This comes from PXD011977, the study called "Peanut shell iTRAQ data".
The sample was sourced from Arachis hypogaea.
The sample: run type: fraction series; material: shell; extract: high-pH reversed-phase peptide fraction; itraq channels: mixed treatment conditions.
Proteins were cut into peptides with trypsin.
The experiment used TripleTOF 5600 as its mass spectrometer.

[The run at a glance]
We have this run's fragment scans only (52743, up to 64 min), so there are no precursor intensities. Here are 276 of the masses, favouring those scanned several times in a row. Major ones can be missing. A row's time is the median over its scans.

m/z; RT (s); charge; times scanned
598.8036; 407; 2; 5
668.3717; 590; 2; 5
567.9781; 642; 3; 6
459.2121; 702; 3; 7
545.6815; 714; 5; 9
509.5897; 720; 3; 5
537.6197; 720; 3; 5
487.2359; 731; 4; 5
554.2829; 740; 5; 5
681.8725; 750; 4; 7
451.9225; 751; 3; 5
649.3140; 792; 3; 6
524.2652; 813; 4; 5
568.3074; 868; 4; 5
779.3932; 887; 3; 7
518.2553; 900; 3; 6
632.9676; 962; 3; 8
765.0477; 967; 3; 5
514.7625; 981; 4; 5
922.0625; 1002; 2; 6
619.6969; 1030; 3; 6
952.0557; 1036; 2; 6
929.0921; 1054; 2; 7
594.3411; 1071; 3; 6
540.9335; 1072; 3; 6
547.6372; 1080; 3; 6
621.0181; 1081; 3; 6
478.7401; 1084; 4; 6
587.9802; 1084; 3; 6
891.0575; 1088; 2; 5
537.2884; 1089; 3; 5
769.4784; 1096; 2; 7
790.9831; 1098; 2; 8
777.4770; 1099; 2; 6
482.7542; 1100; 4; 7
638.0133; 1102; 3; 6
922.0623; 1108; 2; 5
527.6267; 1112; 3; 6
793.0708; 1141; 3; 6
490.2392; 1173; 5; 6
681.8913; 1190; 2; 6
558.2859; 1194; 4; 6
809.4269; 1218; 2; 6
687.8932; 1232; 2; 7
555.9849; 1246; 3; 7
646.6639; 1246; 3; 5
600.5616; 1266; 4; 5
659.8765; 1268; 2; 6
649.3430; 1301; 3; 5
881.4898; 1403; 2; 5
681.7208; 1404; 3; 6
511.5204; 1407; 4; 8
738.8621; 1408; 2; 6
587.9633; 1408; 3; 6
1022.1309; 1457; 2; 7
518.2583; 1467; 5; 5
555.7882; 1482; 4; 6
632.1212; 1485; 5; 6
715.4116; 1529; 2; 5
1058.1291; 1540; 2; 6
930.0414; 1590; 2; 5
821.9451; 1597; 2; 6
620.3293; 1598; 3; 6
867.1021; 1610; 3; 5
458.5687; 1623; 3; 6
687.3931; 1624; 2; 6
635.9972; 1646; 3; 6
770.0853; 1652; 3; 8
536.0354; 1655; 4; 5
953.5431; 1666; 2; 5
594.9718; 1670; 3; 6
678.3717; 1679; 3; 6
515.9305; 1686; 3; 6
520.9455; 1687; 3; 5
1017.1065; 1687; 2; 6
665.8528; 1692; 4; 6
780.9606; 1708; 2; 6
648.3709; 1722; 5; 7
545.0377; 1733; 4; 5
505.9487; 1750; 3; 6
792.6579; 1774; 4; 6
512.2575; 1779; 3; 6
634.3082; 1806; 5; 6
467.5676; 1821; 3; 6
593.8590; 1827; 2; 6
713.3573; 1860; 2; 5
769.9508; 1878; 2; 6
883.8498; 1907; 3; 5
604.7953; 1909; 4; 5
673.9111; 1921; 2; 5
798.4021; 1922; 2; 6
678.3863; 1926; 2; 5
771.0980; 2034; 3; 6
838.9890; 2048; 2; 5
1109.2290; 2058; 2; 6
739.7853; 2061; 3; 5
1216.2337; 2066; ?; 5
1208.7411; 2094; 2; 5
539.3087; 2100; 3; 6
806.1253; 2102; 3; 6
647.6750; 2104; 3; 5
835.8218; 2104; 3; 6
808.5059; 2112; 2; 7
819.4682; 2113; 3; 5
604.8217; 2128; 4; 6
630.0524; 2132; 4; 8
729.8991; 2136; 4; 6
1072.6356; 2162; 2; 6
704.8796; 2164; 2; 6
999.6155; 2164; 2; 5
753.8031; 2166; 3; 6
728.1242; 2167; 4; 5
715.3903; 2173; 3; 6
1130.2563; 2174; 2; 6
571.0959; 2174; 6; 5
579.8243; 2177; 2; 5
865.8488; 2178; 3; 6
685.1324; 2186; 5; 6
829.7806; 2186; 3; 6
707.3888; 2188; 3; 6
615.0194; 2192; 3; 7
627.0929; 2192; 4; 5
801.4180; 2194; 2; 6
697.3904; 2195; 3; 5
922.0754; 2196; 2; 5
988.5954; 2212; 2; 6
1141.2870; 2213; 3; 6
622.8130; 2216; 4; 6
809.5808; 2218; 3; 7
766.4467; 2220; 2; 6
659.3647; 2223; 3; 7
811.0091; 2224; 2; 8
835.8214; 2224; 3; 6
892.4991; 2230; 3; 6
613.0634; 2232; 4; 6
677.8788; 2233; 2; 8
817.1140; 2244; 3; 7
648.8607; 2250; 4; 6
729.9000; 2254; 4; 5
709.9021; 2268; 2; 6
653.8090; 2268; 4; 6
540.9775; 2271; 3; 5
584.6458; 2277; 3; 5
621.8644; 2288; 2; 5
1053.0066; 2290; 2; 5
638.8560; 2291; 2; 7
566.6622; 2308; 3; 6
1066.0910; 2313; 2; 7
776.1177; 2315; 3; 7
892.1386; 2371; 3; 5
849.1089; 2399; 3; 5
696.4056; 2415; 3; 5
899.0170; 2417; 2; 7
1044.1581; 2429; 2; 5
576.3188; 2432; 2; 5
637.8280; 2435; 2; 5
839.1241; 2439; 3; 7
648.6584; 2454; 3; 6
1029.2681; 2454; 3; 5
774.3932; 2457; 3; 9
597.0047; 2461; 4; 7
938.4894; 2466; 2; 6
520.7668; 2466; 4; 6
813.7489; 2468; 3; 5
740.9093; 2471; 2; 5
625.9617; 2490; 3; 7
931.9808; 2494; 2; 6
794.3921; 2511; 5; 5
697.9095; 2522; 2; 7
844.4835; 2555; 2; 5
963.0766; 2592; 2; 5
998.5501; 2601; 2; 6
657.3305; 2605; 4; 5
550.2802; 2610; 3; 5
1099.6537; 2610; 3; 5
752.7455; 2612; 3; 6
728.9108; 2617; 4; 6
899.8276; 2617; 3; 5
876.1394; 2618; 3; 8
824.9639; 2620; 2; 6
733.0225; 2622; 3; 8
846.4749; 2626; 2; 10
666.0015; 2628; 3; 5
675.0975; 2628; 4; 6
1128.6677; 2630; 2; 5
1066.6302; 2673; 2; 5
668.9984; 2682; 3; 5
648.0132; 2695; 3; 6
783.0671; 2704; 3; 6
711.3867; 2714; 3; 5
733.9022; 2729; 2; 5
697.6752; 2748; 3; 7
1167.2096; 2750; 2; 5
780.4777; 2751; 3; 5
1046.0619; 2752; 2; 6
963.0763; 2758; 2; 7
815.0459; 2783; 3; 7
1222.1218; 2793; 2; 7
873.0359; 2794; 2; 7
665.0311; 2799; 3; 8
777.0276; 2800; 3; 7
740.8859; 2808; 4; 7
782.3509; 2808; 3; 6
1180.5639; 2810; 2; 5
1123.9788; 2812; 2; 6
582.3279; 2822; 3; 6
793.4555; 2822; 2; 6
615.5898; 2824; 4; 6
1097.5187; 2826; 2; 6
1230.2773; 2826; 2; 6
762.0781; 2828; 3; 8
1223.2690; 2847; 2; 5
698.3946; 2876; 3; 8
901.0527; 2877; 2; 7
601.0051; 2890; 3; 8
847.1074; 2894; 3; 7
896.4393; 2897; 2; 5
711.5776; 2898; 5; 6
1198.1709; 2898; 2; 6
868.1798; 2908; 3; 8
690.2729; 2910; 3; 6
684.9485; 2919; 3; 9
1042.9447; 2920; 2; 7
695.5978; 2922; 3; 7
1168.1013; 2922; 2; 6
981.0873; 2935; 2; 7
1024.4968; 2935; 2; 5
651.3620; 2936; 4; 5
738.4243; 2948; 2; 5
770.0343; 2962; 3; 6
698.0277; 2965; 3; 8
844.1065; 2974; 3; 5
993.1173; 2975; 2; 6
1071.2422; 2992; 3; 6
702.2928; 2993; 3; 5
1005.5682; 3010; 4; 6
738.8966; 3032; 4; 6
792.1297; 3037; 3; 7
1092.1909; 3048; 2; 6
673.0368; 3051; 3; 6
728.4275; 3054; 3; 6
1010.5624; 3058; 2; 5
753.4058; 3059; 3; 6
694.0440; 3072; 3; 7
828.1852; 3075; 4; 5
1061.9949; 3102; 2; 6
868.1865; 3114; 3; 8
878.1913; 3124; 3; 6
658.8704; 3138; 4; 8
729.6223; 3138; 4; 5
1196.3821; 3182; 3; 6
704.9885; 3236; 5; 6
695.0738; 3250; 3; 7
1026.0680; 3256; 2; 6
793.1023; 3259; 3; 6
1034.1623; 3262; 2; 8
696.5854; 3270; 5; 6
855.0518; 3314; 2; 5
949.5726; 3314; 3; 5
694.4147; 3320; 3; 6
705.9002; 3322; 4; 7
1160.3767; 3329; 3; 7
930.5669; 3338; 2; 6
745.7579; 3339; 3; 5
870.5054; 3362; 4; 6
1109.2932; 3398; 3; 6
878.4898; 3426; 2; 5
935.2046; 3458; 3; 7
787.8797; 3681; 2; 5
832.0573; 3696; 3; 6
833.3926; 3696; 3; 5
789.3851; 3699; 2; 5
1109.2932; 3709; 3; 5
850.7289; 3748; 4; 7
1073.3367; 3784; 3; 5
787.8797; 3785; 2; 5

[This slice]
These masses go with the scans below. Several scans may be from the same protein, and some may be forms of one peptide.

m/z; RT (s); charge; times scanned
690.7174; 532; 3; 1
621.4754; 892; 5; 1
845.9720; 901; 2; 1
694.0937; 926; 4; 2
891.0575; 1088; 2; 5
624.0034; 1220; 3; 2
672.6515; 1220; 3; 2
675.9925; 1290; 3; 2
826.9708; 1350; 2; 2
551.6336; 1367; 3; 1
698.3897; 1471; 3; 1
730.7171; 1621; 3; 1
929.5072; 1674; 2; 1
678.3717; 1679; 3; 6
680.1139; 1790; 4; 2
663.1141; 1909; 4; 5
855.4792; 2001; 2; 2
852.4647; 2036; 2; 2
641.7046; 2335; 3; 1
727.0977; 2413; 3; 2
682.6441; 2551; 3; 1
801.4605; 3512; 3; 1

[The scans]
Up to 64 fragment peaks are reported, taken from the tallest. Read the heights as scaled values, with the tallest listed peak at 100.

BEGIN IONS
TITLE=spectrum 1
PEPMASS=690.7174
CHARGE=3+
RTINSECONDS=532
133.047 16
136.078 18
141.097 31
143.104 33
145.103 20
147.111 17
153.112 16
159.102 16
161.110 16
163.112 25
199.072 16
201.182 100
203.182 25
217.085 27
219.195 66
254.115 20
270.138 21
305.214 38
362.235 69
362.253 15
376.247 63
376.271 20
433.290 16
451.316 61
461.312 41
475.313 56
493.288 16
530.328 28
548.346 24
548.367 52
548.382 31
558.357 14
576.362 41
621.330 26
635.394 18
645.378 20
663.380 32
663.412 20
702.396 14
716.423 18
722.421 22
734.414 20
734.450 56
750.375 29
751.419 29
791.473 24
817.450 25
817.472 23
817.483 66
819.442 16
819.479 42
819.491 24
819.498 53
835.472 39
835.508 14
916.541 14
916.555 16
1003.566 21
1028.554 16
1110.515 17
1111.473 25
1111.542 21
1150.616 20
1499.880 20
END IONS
Fragment matches: 451.316 y1+ +K[iTRAQ8plex], 548.367 y2+ +P, 635.394 y3+ +S, 722.421 y4+ +S, 819.491 y5+ +P, 376.247 b1+ +[iTRAQ8plex]-A, 475.313 b2+ +V, 576.362 b3+ +T, 663.380 b4+ +S, 835.472 b6+ +AT, 1150.616 b9+ +VSE, 558.357 b3-H2O+, 645.378 b4-H2O+, 716.423 b5-H2O+, 817.472 b6-H2O+, 916.541 b7-H2O+, 1003.566 b8-H2O+
Peptide call: [iTRAQ8plex]-AVTSATVSETPSSPK[iTRAQ8plex] (99%)
From: DM2 domain-containing protein (Ahy_A05g025123, A0A445D824)

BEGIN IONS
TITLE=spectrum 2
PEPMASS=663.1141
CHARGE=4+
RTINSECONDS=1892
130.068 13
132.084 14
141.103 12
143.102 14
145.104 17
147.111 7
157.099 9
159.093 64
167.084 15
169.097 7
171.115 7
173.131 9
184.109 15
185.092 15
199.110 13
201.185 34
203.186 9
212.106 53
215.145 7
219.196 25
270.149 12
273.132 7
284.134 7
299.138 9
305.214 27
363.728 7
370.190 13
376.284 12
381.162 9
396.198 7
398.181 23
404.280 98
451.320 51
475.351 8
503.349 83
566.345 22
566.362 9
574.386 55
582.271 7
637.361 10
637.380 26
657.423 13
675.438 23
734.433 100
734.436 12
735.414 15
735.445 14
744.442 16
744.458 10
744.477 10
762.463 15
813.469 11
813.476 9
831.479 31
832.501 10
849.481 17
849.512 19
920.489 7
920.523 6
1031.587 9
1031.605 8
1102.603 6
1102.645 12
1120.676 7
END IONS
Fragment matches: 451.320 y1+ +K[iTRAQ8plex], 566.345 y2+ +D, 637.380 y3+ +A, 734.436 y4+ +P, 920.523 y5+ +W, 404.280 b1+ +[iTRAQ8plex]-V, 503.349 b2+ +V, 574.386 b3+ +A, 675.438 b4+ +T, 762.463 b5+ +S, 849.512 b6+ +S, 657.423 b4-H2O+, 744.458 b5-H2O+, 831.479 b6-H2O+, 1031.605 b8-H2O+, 1102.645 b9-H2O+, 376.284 a1+, 475.351 a2+, 141.103 int. PA-CO, 157.099 int. PS-CO, 169.097 int. PA, 185.092 int. PS, 199.110 int. TP, 398.181 int. PNW, 582.271 int. PSPNW, 159.093 imm(W), 305.214 intact tag
Peptide call: [iTRAQ8plex]-VVATSSISAITPSPNWPADK[iTRAQ8plex] (99%)
From: NAD-dependent epimerase/dehydratase domain-containing protein (Ahy_A01g004331, A0A445EVS5)

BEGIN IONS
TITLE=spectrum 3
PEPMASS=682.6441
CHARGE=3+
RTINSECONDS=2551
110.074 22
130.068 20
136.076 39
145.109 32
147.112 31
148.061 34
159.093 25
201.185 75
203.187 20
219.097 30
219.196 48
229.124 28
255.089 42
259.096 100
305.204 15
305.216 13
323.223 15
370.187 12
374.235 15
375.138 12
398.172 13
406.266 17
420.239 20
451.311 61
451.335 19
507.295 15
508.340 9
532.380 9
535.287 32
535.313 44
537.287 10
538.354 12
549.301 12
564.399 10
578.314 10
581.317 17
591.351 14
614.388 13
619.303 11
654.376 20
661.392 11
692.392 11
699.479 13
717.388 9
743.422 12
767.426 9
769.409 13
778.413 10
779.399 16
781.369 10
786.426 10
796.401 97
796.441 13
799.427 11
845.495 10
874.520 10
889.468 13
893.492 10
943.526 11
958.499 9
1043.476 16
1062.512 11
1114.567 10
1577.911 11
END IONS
Fragment matches: 148.061 y1+ +E, 219.097 y2+ +A, 406.266 b1+ +[iTRAQ8plex]-T, 535.313 b2+ +E, 796.401 b4+ +FN, 778.413 b4-H2O+, 779.399 b4-NH3+, 1062.512 b6-NH3+, 654.376 a3+, 136.076 imm(Y), 159.093 imm(W), 305.216 intact tag
Peptide call: [iTRAQ8plex]-TEFNPWQYDNLDAE (35%); alternatively something unlisted (65%)
From: Oxysterol-binding protein (Ahy_A04g019739, A0A445DGJ2), if the peptide is right

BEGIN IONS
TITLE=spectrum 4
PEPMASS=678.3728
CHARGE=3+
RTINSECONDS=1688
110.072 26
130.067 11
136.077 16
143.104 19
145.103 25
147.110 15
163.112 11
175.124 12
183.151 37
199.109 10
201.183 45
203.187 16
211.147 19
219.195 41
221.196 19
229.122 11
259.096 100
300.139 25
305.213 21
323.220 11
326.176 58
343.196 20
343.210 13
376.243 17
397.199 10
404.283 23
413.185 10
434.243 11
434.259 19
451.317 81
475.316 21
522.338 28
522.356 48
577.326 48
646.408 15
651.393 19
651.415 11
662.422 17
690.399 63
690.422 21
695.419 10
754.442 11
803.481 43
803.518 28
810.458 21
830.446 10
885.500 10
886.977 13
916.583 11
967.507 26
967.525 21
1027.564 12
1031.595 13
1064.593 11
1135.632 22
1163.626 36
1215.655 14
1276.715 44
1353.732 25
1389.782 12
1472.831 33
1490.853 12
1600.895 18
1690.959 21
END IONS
Fragment matches: 451.317 y1+ +K[iTRAQ8plex], 522.356 y2+ +A, 376.243 b1+ +[iTRAQ8plex]-A, 577.326 b3+ +SN, 690.399 b4+ +I, 803.481 b5+ +L, 916.583 b6+ +L, 1031.595 b7+ +D, 1215.655 b9-H2O+, 136.077 imm(Y), 305.213 intact tag
Peptide call: [iTRAQ8plex]-ASNILLDSDYNAK[iTRAQ8plex] picked at isotope +1 (90%)

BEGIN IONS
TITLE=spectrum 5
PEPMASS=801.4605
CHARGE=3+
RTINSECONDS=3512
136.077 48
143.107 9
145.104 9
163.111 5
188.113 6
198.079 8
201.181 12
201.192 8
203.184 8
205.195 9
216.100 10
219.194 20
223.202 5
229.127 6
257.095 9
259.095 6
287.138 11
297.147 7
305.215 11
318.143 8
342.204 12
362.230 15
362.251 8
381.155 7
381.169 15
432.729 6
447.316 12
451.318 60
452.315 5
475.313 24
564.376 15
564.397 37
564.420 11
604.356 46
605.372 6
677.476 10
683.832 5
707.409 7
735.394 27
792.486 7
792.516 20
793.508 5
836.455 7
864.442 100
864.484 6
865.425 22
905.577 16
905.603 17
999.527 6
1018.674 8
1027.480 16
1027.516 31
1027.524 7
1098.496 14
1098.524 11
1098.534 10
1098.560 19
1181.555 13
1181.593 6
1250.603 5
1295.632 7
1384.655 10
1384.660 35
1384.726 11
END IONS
Fragment matches: 451.318 y1+ +K[iTRAQ8plex], 564.397 y2+ +I, 677.476 y3+ +L, 792.516 y4+ +D, 905.603 y5+ +I, 1018.674 y6+ +L, 362.230 b1+ +[iTRAQ8plex]-G, 475.313 b2+ +I, 604.356 b3+ +E, 735.394 b4+ +M, 864.442 b5+ +E, 1027.516 b6+ +Y, 1098.534 b7+ +A, 1384.660 b10+ +TNA, 1181.593 b8-H2O+, 1295.632 b9-H2O+, 447.316 a2+, 136.077 imm(Y)
Peptide call: [iTRAQ8plex]-GIEMEYATNALIDLIK[iTRAQ8plex] (99%)
From: 4-hydroxy-3-methylbut-2-en-1-yl diphosphate synthase (ferredoxin), chloroplastic (Ahy_B08g094093, A0A444Y7V9)

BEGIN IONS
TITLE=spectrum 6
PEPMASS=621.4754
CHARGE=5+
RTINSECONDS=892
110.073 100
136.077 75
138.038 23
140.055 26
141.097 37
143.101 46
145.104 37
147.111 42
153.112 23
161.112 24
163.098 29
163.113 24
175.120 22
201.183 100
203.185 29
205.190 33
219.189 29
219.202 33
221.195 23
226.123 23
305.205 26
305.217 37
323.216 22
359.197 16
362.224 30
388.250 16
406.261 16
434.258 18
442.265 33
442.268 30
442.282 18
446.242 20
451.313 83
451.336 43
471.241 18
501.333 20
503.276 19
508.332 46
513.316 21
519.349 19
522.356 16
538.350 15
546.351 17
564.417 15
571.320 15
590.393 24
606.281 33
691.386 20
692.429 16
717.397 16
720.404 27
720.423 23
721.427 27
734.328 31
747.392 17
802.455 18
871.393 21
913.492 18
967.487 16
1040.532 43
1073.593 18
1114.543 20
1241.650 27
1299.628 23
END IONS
Fragment matches: 175.120 y1+ +R, 359.197 y3+ +SP, 446.242 y4+ +S, 734.328 y6+ +QC[Carbamidomethyl], 871.393 y7+ +H, 442.268 b1+ +[iTRAQ8plex]-H, 513.316 b2+ +A, 967.487 b6-H2O+, 1114.543 b7-H2O+, 110.073 imm(H)
Peptide call: [iTRAQ8plex]-HAC[Carbamidomethyl]PQSFTFAHDTPSLMHQC[Carbamidomethyl]SSPR (90%)
From: Osmotin-like protein (Ahy_B03g068399, A0A445A9V2)

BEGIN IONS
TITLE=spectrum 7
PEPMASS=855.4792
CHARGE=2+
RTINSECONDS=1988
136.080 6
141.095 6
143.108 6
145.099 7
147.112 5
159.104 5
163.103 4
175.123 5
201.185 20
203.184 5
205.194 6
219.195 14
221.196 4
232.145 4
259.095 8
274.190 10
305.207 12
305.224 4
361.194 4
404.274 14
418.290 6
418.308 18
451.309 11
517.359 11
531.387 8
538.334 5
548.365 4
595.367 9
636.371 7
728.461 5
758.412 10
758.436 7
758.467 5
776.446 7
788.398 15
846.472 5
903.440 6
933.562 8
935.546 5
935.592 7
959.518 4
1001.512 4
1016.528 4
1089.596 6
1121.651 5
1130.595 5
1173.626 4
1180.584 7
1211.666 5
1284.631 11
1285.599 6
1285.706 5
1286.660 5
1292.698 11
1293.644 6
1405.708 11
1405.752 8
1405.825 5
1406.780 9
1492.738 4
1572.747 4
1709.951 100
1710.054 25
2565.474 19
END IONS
Fragment matches: 175.123 y1+ +R, 274.190 y2+ +V, 903.440 y7+, 1016.528 y8+ +L, 531.387 b2+ +[iTRAQ8plex]-LL, 136.080 imm(Y)
Peptide call: [iTRAQ8plex]-LLYLDTFHEVR (90%)
From: GBF-interacting protein 1 N-terminal domain-containing protein (Ahy_A07g031133, A0A445C2Z9)

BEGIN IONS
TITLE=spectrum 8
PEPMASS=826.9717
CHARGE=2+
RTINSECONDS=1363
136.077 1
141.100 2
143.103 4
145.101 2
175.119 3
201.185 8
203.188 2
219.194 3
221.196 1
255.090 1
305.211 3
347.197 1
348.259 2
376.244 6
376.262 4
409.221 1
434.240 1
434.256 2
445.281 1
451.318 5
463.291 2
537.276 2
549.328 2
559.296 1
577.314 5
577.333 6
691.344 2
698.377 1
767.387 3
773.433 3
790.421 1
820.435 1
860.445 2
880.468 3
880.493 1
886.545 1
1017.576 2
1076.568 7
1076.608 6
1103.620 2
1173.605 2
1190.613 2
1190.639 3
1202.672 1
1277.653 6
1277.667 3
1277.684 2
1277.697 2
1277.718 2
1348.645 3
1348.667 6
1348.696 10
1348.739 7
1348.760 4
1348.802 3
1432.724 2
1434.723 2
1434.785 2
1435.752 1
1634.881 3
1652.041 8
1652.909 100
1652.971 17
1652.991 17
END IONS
Fragment matches: 175.119 y1+ +R, 409.221 y3+ +AY, 537.276 y4+ +Q, 767.387 y6+ +MV, 880.468 y7+ +I, 1076.608 y9+ +PV, 1190.639 y10+ +N, 1277.667 y11+ +S, 376.244 b1+ +[iTRAQ8plex]-A, 463.291 b2+ +S, 577.333 b3+ +N, 773.433 b5+ +PV, 886.545 b6+ +I, 1017.576 b7+ +M, 1173.605 y10-NH3+, 348.259 a1+, 549.328 a3+, 1652.909 precursor+, 136.077 imm(Y)
Peptide call: [iTRAQ8plex]-ASNPVIMVQAYR (99%)
From: 4-hydroxy-3-methylbut-2-en-1-yl diphosphate synthase (ferredoxin), chloroplastic (Ahy_B08g094093, A0A444Y7V9)

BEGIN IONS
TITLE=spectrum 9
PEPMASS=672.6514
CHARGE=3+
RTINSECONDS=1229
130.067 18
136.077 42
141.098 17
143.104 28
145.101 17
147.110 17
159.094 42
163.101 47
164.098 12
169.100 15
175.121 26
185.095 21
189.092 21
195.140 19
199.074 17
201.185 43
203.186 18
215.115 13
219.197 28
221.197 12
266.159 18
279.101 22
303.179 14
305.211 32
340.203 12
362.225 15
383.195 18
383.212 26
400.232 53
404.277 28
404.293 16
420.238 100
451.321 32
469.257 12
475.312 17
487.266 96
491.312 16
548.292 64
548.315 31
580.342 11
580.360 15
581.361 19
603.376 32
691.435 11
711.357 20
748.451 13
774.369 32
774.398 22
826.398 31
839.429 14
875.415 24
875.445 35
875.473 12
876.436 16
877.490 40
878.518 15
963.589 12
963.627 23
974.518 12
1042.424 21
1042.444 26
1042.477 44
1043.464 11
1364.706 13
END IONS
Fragment matches: 175.121 y1+ +R, 303.179 y3+ +AG, 400.232 y4+ +P, 487.266 y5+ +S, 774.398 y7+ +TW, 875.445 y8+ +T, 974.518 y9+ +V, 420.238 b1+ +[iTRAQ8plex]-N[Deamidated], 548.292 b2+ +Q, 711.357 b3+ +Y, 826.398 b4+ +D, 1042.477 b6+ +TD, 215.115 y2-NH3+, 383.212 y4-NH3+, 469.257 y5-H2O+, 136.077 imm(Y), 159.094 imm(W)
Peptide call: [iTRAQ8plex]-N[Deamidated]QYDTDVTTWSPAGR (98%)
From: ornithine carbamoyltransferase (Ahy_B06g086135, A0A444YWV9)

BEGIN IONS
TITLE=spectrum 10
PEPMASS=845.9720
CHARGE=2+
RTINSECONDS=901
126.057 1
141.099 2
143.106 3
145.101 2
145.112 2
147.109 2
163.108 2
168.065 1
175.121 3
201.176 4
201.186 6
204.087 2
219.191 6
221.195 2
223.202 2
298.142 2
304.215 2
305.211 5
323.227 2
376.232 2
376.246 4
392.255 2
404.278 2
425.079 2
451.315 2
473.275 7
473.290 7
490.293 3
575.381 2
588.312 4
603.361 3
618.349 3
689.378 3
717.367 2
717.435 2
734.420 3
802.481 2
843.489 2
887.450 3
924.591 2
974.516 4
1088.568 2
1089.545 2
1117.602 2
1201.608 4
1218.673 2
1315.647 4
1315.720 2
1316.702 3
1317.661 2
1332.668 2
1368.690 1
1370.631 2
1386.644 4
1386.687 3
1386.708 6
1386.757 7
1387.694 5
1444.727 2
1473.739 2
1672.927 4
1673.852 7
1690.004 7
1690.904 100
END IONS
Fragment matches: 175.121 y1+ +R, 473.290 y4+ +NLA, 588.312 y5+ +D, 887.450 y8+ +GIE, 1201.608 y11+ +LNS, 1315.647 y12+ +N, 376.246 b1+ +[iTRAQ8plex]-A, 490.293 b2+ +N, 1332.668 b10+, 473.275 b2-NH3+, 575.381 a3+, 1690.904 precursor+, 305.211 intact tag
Peptide call: [iTRAQ8plex]-ANLNSGIEDNLAR (90%)
From: hydroxymethylglutaryl-CoA lyase (Ahy_A04g017695, A0A445DBS4)

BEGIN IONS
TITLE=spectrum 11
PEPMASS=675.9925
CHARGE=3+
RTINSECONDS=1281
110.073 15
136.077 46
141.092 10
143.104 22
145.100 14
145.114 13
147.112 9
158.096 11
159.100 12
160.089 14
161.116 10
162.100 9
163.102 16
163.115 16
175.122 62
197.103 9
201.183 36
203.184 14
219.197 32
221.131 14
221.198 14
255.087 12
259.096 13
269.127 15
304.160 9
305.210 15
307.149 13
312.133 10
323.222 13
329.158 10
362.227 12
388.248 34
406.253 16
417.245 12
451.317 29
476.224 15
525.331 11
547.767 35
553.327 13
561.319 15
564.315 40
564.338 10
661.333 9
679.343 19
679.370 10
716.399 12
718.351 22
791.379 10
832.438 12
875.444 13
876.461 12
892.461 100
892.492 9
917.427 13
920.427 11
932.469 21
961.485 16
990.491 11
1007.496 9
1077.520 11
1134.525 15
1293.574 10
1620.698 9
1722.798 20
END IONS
Fragment matches: 175.122 y1+ +R, 304.160 y2+ +E, 417.245 y3+ +I, 564.315 y4+ +F, 679.343 y5+ +D, 892.461 y7+ +GR, 1007.496 y8+ +N[Deamidated], 547.767 y9++ +S, 1620.698 y13+, 406.253 b1+ +[iTRAQ8plex]-T, 553.327 b2+ +F, 716.399 b3+ +Y, 932.469 b5+ +TD, 1134.525 b7+ +SN[Deamidated], 1722.798 b12+, 661.333 y5-H2O+, 875.444 y7-NH3+, 1293.574 y11-NH3+, 917.427 b13-H2O++, 525.331 a2+, 329.158 int. N[Deamidated]GR, 476.224 int. GRDF, 136.077 imm(Y), 305.210 intact tag
Peptide call: [iTRAQ8plex]-TFYTDSN[Deamidated]GRDFIER (99%)
From: Alpha-mannosidase (Ahy_B08g089041, A0A444XWI3)

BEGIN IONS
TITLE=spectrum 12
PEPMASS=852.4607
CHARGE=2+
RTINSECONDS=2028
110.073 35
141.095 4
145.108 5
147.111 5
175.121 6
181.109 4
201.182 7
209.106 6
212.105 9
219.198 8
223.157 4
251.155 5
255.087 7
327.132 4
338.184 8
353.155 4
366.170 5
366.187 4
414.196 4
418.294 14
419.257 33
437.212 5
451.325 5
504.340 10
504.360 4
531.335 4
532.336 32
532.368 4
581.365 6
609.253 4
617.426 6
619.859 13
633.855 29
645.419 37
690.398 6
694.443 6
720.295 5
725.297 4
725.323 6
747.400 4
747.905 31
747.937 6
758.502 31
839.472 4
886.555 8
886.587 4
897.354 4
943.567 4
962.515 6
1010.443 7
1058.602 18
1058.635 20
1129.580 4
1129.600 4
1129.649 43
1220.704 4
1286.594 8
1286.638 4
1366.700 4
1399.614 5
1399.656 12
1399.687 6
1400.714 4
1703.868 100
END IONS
Fragment matches: 175.121 y1+ +R, 338.184 y2+ +Y, 725.297 y5+ +EEE, 897.354 y7+ +GD, 1010.443 y8+ +I, 1286.594 y10+ +YL, 418.294 b1+ +[iTRAQ8plex]-L, 581.365 b2+ +Y, 694.443 b3+ +L, 1366.700 b9+, 1703.868 precursor+
Peptide call: [iTRAQ8plex]-LYLIGDEEEYR (90%)
From: Import inner membrane translocase subunit (Ahy_A10g048863, A0A445B616)

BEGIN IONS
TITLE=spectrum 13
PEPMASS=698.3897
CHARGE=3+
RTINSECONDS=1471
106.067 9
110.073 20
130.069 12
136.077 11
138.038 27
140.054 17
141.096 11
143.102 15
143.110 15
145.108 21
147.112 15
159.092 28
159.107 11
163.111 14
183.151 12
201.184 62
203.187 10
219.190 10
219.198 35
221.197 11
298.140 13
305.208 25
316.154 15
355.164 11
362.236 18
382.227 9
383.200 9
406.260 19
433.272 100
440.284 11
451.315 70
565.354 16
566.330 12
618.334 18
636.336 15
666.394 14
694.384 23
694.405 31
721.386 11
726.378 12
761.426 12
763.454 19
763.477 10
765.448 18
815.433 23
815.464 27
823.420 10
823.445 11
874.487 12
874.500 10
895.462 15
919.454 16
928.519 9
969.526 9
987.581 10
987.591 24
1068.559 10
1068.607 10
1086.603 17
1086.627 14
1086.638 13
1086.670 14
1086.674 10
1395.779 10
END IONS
Fragment matches: 451.315 y1+ +K[iTRAQ8plex], 694.405 y3+ +NE, 765.448 y4+ +A, 433.272 b1+ +[iTRAQ8plex]-Q, 815.464 b5+, 1086.603 b8+ +LGT, 1068.607 b8-H2O+
Peptide call: [iTRAQ8plex]-QPLGDLGTLEANEK[iTRAQ8plex] (90%)
From: Superoxide dismutase copper chaperone (Ahy_A01g002728, A0A445ER89)

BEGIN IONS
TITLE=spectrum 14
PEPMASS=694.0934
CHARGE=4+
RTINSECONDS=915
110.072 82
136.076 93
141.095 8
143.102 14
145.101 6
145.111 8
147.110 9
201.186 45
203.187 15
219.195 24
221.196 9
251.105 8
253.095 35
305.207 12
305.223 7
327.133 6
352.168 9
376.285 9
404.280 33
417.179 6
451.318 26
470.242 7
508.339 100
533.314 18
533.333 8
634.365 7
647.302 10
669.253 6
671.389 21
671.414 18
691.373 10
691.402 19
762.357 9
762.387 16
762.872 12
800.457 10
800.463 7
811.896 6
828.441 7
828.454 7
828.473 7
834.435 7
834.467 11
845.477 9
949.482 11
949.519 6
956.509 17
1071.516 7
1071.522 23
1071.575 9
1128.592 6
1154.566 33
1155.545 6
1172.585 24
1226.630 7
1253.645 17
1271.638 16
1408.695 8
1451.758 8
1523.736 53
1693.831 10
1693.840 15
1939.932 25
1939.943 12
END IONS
Fragment matches: 451.318 y1+ +K[iTRAQ8plex], 508.339 y2+ +G, 671.414 y3+ +Y, 834.467 y4+ +Y, 949.482 y5+ +D, 404.280 b1+ +[iTRAQ8plex]-V, 533.333 b2+ +E, 634.365 b3+ +T, 691.402 b4+ +G, 828.454 b5+ +H, 956.509 b6+ +Q, 1071.522 b7+ +D, 1172.585 b8+ +T, 1271.638 b9+ +V, 1408.695 b10+ +H, 470.242 b10+++, 1523.736 b11+ +D, 762.387 b11++, 811.896 b12++ +V, 1693.840 b13+ +A, 1939.932 b15+ +MD, 647.302 b15+++, 1154.566 b8-H2O+, 1155.545 b8-NH3+, 1253.645 b9-H2O+, 376.285 a1+, 800.457 a5+, 253.095 int. HD, 327.133 int. YY, 417.179 int. DVAM, 110.072 imm(H), 136.076 imm(Y)
Peptide call: [iTRAQ8plex]-VETGHQDTVHDVAMDYYGK[iTRAQ8plex] (99%)
From: Phosphatidate cytidylyltransferase (Ahy_A07g031246, A0A445C3C3)

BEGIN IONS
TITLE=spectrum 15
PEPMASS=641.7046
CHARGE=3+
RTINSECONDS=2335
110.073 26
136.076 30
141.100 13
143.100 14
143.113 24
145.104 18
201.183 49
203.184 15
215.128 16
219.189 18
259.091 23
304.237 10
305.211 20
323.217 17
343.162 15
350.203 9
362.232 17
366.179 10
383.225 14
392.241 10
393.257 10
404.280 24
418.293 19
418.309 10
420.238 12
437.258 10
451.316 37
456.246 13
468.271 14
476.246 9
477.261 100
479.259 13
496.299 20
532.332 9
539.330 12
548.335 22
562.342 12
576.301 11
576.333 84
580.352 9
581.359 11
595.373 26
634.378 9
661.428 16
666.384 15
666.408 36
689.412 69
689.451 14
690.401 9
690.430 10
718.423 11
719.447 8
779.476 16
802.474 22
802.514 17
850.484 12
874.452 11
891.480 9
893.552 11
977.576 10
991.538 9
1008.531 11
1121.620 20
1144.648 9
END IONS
Fragment matches: 496.299 y4+, 595.373 y5+ +V, 666.408 y6+ +A, 779.476 y7+ +L, 362.232 b1+ +[iTRAQ8plex]-G, 477.261 b2+ +D, 576.333 b3+ +V, 689.412 b4+ +L, 1144.648 b8+, 991.538 y9-NH3+, 548.335 a3+, 343.162 int. IDN, 456.246 int. IIDN, 110.073 imm(H), 305.211 intact tag
Peptide call: [iTRAQ8plex]-GDVLIIDNLAVLHAR (99%)
From: TauD/TfdA-like domain-containing protein (Ahy_A07g036207, A0A445CFH8)

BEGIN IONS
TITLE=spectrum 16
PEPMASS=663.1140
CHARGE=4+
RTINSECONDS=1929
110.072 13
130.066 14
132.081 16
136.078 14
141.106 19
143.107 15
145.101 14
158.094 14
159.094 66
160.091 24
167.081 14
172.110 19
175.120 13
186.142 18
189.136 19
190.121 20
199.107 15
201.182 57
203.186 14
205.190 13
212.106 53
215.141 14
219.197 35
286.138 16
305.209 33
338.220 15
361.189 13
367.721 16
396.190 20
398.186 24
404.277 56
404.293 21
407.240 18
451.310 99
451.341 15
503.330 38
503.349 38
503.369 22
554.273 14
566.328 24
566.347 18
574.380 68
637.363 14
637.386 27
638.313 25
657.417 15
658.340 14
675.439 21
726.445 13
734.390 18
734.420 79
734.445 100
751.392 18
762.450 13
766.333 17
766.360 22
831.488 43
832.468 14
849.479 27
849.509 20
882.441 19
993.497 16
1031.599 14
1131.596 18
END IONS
The same precursor as scan 2. Shared peaks include scan 2's b2+, b3+, b4+, b6+, y1+, y2+, y3+ and y4+.
Fragment matches: 451.310 y1+ +K[iTRAQ8plex], 566.347 y2+ +D, 637.386 y3+ +A, 734.445 y4+ +P, 367.721 y4++, 1131.596 y7+ +PNW, 658.340 y9++ +PS, 404.277 b1+ +[iTRAQ8plex]-V, 503.349 b2+ +V, 574.380 b3+ +A, 675.439 b4+ +T, 849.509 b6+ +SS, 657.417 b4-H2O+, 831.488 b6-H2O+, 1031.599 b8-H2O+, 286.138 int. TPS, 396.190 int. PSPN, 159.094 imm(W)
Peptide call: [iTRAQ8plex]-VVATSSISAITPSPNWPADK[iTRAQ8plex] (99%)
From: NAD-dependent epimerase/dehydratase domain-containing protein (Ahy_A01g004331, A0A445EVS5)

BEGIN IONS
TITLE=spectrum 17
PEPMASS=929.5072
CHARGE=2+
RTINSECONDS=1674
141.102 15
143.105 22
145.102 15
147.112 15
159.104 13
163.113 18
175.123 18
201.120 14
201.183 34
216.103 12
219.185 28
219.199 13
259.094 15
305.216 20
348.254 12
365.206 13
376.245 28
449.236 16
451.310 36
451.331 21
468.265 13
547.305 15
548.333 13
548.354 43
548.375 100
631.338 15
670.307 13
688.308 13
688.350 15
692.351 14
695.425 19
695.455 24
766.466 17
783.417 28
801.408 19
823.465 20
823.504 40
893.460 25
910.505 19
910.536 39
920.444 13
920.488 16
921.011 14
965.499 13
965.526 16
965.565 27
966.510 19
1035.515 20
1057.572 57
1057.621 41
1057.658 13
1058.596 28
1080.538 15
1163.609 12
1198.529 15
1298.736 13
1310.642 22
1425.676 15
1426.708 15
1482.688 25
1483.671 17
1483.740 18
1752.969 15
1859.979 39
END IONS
Fragment matches: 451.310 y1+ +K[iTRAQ8plex], 548.375 y2+ +P, 695.425 y3+ +F, 766.466 y4+ +A, 823.504 y5+ +G, 910.536 y6+ +S, 1298.736 y9+ +QIF, 201.120 b2+ +SL, 801.408 b8+, 1035.515 b10+ +FS, 1310.642 b13+ +GAF, 1752.969 y14-H2O+, 670.307 b7-H2O+, 920.488 precursor-H2O++
Peptide call: SLGSSQQIFSGAFPK[iTRAQ8plex] (99%)
From: Alpha-mannosidase (Ahy_B08g089041, A0A444XWI3)

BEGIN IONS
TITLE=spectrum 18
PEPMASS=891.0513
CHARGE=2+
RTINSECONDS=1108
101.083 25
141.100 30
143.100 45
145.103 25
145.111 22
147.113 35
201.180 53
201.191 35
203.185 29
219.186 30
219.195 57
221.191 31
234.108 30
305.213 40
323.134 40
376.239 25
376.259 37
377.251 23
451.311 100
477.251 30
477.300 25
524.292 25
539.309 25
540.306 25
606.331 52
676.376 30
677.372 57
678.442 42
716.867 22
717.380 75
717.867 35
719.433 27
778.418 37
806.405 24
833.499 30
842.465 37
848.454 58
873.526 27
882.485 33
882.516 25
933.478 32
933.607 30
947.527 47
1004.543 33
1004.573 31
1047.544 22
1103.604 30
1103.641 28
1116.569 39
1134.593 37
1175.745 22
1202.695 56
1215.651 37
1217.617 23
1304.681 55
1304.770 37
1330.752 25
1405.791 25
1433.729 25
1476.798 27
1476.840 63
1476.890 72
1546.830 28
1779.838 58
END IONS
Fragment matches: 451.311 y1+ +K[iTRAQ8plex], 678.442 y3+ +VQ, 933.607 y6+ +VGV, 1175.745 y8+ +IE, 1304.770 y9+ +E, 477.300 b2+ +[iTRAQ8plex]-AT, 606.331 b3+ +E, 719.433 b4+ +I, 848.454 b5+ +E, 947.527 b6+ +V, 1004.543 b7+ +G, 1103.641 b8+ +V, 1202.695 b9+ +V, 1330.752 b10+ +Q, 882.516 precursor-NH3++, 305.213 intact tag
Peptide call: [iTRAQ8plex]-ATEIEVGVVQK[iTRAQ8plex] (99%)
From: Proteasome subunit alpha type (Ahy_A01g004655, A0A445ANY1)

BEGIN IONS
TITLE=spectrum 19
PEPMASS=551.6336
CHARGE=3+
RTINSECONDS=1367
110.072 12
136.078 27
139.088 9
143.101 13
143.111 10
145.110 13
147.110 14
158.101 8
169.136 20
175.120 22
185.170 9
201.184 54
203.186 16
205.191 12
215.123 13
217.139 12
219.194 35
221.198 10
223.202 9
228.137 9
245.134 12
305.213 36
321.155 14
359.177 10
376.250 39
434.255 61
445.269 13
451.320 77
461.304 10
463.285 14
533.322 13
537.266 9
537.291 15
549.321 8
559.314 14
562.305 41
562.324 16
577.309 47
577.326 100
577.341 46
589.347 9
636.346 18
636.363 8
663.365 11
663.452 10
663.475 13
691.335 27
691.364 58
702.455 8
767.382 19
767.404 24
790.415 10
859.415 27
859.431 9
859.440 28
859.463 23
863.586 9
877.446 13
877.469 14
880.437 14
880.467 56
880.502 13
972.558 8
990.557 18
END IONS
The same neutral mass as scan 8, in a different charge state and at about the same time. Shared peaks include scan 8's b1+, b2+, b3+, y1+, y6+ and y7+.
Fragment matches: 175.120 y1+ +R, 636.346 y5+, 767.382 y6+ +M, 880.467 y7+ +I, 376.250 b1+ +[iTRAQ8plex]-A, 463.285 b2+ +S, 577.326 b3+ +N, 321.155 y2-NH3+, 445.269 b2-H2O+, 559.314 b3-H2O+, 549.321 a3+, 359.177 int. MVQ, 136.078 imm(Y), 305.213 intact tag
Peptide call: [iTRAQ8plex]-ASNPVIMVQAYR (99%)
From: 4-hydroxy-3-methylbut-2-en-1-yl diphosphate synthase (ferredoxin), chloroplastic (Ahy_B08g094093, A0A444Y7V9)

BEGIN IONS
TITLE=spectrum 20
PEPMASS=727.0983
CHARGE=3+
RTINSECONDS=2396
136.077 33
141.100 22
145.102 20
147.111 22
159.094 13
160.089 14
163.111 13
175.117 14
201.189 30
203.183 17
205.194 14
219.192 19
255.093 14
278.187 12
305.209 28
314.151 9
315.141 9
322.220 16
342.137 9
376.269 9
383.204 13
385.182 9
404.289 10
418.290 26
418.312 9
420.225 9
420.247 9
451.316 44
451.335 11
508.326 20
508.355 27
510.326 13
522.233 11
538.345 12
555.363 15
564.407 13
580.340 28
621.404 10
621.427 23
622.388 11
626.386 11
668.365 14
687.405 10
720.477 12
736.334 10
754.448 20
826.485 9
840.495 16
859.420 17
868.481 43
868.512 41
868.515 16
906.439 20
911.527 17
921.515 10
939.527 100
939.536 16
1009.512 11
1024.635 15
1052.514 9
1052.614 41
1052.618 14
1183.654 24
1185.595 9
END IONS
Fragment matches: 451.316 y1+ +K[iTRAQ8plex], 621.427 y3+ +LG, 418.290 b1+ +[iTRAQ8plex]-L, 555.363 b2+ +H, 626.386 b3+ +A, 754.448 b4+ +Q, 868.481 b5+ +N, 939.536 b6+ +A, 1052.614 b7+ +I, 1183.654 b8+ +M, 921.515 b6-H2O+, 840.495 a5+, 385.182 int. AQNA, 136.077 imm(Y), 305.209 intact tag
Peptide call: [iTRAQ8plex]-LHAQNAIMLYVLGK[iTRAQ8plex] (98%)
From: ornithine carbamoyltransferase (Ahy_B06g086135, A0A444YWV9)

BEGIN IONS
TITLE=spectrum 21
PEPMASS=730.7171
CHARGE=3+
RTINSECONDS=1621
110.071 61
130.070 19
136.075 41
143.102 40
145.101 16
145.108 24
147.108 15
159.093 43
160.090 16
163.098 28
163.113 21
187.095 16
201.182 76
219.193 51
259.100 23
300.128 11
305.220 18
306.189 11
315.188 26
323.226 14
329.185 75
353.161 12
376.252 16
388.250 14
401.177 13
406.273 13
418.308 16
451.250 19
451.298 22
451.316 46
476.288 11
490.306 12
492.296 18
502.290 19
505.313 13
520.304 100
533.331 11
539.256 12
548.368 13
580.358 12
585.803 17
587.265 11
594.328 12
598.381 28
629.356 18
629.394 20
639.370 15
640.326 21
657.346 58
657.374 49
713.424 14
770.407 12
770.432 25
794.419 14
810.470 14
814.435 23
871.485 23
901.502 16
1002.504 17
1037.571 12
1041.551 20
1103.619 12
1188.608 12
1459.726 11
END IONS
Fragment matches: 451.316 y1+ +K[iTRAQ8plex], 598.381 y2+ +F, 713.424 y3+ +D, 871.485 y5+ +GT, 1002.504 y6+ +M, 520.304 b2+ +[iTRAQ8plex]-TN, 657.374 b3+ +H, 329.185 b3++, 770.432 b4+ +I, 901.502 b5+ +M, 451.250 b5++, 1188.608 b7+ +WT, 502.290 b2-H2O+, 640.326 b3-NH3+, 585.803 b7-H2O++, 1459.726 b10-H2O+, 629.356 a3+, 110.071 imm(H), 159.093 imm(W)
Peptide call: [iTRAQ8plex]-TNHIMWTMGTDFK[iTRAQ8plex] (99%)
From: Alpha-mannosidase (Ahy_B08g089041, A0A444XWI3)

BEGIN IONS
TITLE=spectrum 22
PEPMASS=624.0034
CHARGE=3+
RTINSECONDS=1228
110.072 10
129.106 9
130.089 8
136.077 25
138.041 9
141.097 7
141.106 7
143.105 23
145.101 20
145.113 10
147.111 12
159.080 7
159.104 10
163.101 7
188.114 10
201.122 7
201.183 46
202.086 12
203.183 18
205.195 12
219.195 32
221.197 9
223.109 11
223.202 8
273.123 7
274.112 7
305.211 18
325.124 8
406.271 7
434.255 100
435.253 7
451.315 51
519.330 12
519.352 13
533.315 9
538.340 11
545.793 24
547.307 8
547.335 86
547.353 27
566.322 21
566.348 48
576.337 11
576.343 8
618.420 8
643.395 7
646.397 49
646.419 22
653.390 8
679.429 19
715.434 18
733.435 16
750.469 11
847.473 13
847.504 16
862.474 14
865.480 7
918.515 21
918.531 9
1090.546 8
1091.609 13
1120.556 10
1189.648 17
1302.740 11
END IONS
Fragment matches: 451.315 y1+ +K[iTRAQ8plex], 566.348 y2+ +D, 679.429 y3+ +L, 750.469 y4+ +A, 865.480 y5+ +D, 434.255 b1+ +[iTRAQ8plex]-E, 547.335 b2+ +L, 646.397 b3+ +V, 733.435 b4+ +S, 847.473 b5+ +N, 918.515 b6+ +A, 1120.556 b8+ +SD, 715.434 b4-H2O+, 519.352 a2+, 618.420 a3+, 305.211 intact tag
Peptide call: [iTRAQ8plex]-ELVSNASDALDK[iTRAQ8plex] (99%)
From: Histidine kinase/HSP90-like ATPase domain-containing protein (Ahy_B05g076766, A0A444Z3X1)

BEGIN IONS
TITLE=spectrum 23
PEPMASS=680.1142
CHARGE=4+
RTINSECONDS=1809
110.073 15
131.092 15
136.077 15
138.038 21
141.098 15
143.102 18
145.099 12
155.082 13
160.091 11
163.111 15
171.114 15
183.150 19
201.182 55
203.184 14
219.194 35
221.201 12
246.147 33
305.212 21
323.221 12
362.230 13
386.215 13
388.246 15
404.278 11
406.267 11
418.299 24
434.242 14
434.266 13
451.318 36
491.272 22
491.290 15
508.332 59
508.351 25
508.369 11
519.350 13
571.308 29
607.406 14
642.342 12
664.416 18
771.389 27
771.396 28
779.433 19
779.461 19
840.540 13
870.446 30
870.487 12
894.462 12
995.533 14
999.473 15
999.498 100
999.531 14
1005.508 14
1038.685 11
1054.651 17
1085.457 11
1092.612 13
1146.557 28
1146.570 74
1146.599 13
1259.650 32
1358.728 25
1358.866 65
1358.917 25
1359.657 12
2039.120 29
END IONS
Fragment matches: 451.318 y1+ +K[iTRAQ8plex], 508.332 y2+ +G, 607.406 y3+ +V, 779.461 y5+ +DG, 995.533 y7+ +TD, 571.308 b2+ +[iTRAQ8plex]-EH, 642.342 b3+ +A, 771.396 b4+ +E, 870.446 b5+ +V, 999.498 b6+ +E, 1146.570 b7+ +F, 1259.650 b8+ +I, 1358.728 b9+ +V, 406.267 a1+, 110.073 imm(H), 305.212 intact tag
Peptide call: [iTRAQ8plex]-EHAEVEFIVGPIPTDDGVGK[iTRAQ8plex] (99%)
From: Alpha-mannosidase (Ahy_B08g089041, A0A444XWI3)

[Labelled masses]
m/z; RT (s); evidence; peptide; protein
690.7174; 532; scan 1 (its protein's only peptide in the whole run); [iTRAQ8plex]-AVTSATVSETPSSPK[iTRAQ8plex]; DM2 domain-containing protein (A0A445D824) (rests on one peptide)
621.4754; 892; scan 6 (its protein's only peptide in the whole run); [iTRAQ8plex]-HAC[Carbamidomethyl]PQSFTFAHDTPSLMHQC[Carbamidomethyl]SSPR; Osmotin-like protein (A0A445A9V2) (rests on one peptide)
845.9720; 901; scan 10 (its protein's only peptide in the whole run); [iTRAQ8plex]-ANLNSGIEDNLAR; hydroxymethylglutaryl-CoA lyase (A0A445DBS4) (rests on one peptide)
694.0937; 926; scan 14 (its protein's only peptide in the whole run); [iTRAQ8plex]-VETGHQDTVHDVAMDYYGK[iTRAQ8plex]; Phosphatidate cytidylyltransferase (A0A445C3C3) (rests on one peptide)
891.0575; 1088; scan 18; [iTRAQ8plex]-ATEIEVGVVQK[iTRAQ8plex]; Proteasome subunit alpha type (A0A445ANY1)
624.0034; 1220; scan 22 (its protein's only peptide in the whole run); [iTRAQ8plex]-ELVSNASDALDK[iTRAQ8plex]; Histidine kinase/HSP90-like ATPase domain-containing protein (A0A444Z3X1) (rests on one peptide)
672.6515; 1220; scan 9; [iTRAQ8plex]-N[Deamidated]QYDTDVTTWSPAGR; ornithine carbamoyltransferase (A0A444YWV9)
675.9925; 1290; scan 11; [iTRAQ8plex]-TFYTDSN[Deamidated]GRDFIER; Alpha-mannosidase (A0A444XWI3)
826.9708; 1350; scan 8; [iTRAQ8plex]-ASNPVIMVQAYR; 4-hydroxy-3-methylbut-2-en-1-yl diphosphate synthase (ferredoxin), chloroplastic (A0A444Y7V9)
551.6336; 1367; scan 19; [iTRAQ8plex]-ASNPVIMVQAYR; 4-hydroxy-3-methylbut-2-en-1-yl diphosphate synthase (ferredoxin), chloroplastic (A0A444Y7V9)
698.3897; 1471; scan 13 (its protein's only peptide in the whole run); [iTRAQ8plex]-QPLGDLGTLEANEK[iTRAQ8plex]; Superoxide dismutase copper chaperone (A0A445ER89) (rests on one peptide)
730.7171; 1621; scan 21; [iTRAQ8plex]-TNHIMWTMGTDFK[iTRAQ8plex]; Alpha-mannosidase (A0A444XWI3)
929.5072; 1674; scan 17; SLGSSQQIFSGAFPK[iTRAQ8plex]; Alpha-mannosidase (A0A444XWI3)
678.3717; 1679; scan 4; [iTRAQ8plex]-ASNILLDSDYNAK[iTRAQ8plex] picked at isotope +1; -
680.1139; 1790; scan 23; [iTRAQ8plex]-EHAEVEFIVGPIPTDDGVGK[iTRAQ8plex]; Alpha-mannosidase (A0A444XWI3)
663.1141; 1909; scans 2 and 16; [iTRAQ8plex]-VVATSSISAITPSPNWPADK[iTRAQ8plex]; NAD-dependent epimerase/dehydratase domain-containing protein (A0A445EVS5)
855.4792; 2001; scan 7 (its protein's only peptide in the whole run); [iTRAQ8plex]-LLYLDTFHEVR; GBF-interacting protein 1 N-terminal domain-containing protein (A0A445C2Z9) (rests on one peptide)
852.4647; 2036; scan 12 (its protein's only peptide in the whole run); [iTRAQ8plex]-LYLIGDEEEYR; Import inner membrane translocase subunit (A0A445B616) (rests on one peptide)
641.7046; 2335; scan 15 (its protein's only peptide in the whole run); [iTRAQ8plex]-GDVLIIDNLAVLHAR; TauD/TfdA-like domain-containing protein (A0A445CFH8) (rests on one peptide)
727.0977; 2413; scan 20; [iTRAQ8plex]-LHAQNAIMLYVLGK[iTRAQ8plex]; ornithine carbamoyltransferase (A0A444YWV9)
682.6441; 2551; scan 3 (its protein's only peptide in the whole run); [iTRAQ8plex]-TEFNPWQYDNLDAE (only a guess); Oxysterol-binding protein (A0A445DGJ2), if the peptide is right (rests on one peptide)
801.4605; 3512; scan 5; [iTRAQ8plex]-GIEMEYATNALIDLIK[iTRAQ8plex]; 4-hydroxy-3-methylbut-2-en-1-yl diphosphate synthase (ferredoxin), chloroplastic (A0A444Y7V9)

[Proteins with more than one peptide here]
- Scans 5, 8 and 19: 2 peptides of 4-hydroxy-3-methylbut-2-en-1-yl diphosphate synthase (ferredoxin), chloroplastic (Ahy_B08g094093, A0A444Y7V9). These scans cover residues 285-296 and 716-731 of its 743 residues.
- Scans 9 and 20: 2 peptides of ornithine carbamoyltransferase (Ahy_B06g086135, A0A444YWV9). These scans cover residues 425-453 of its 714 residues.
- Scans 11, 17, 21 and 23: 4 peptides of Alpha-mannosidase (Ahy_B08g089041, A0A444XWI3). These scans cover residues 267-281, 331-343, 748-767 and 782-795 of its 1055 residues.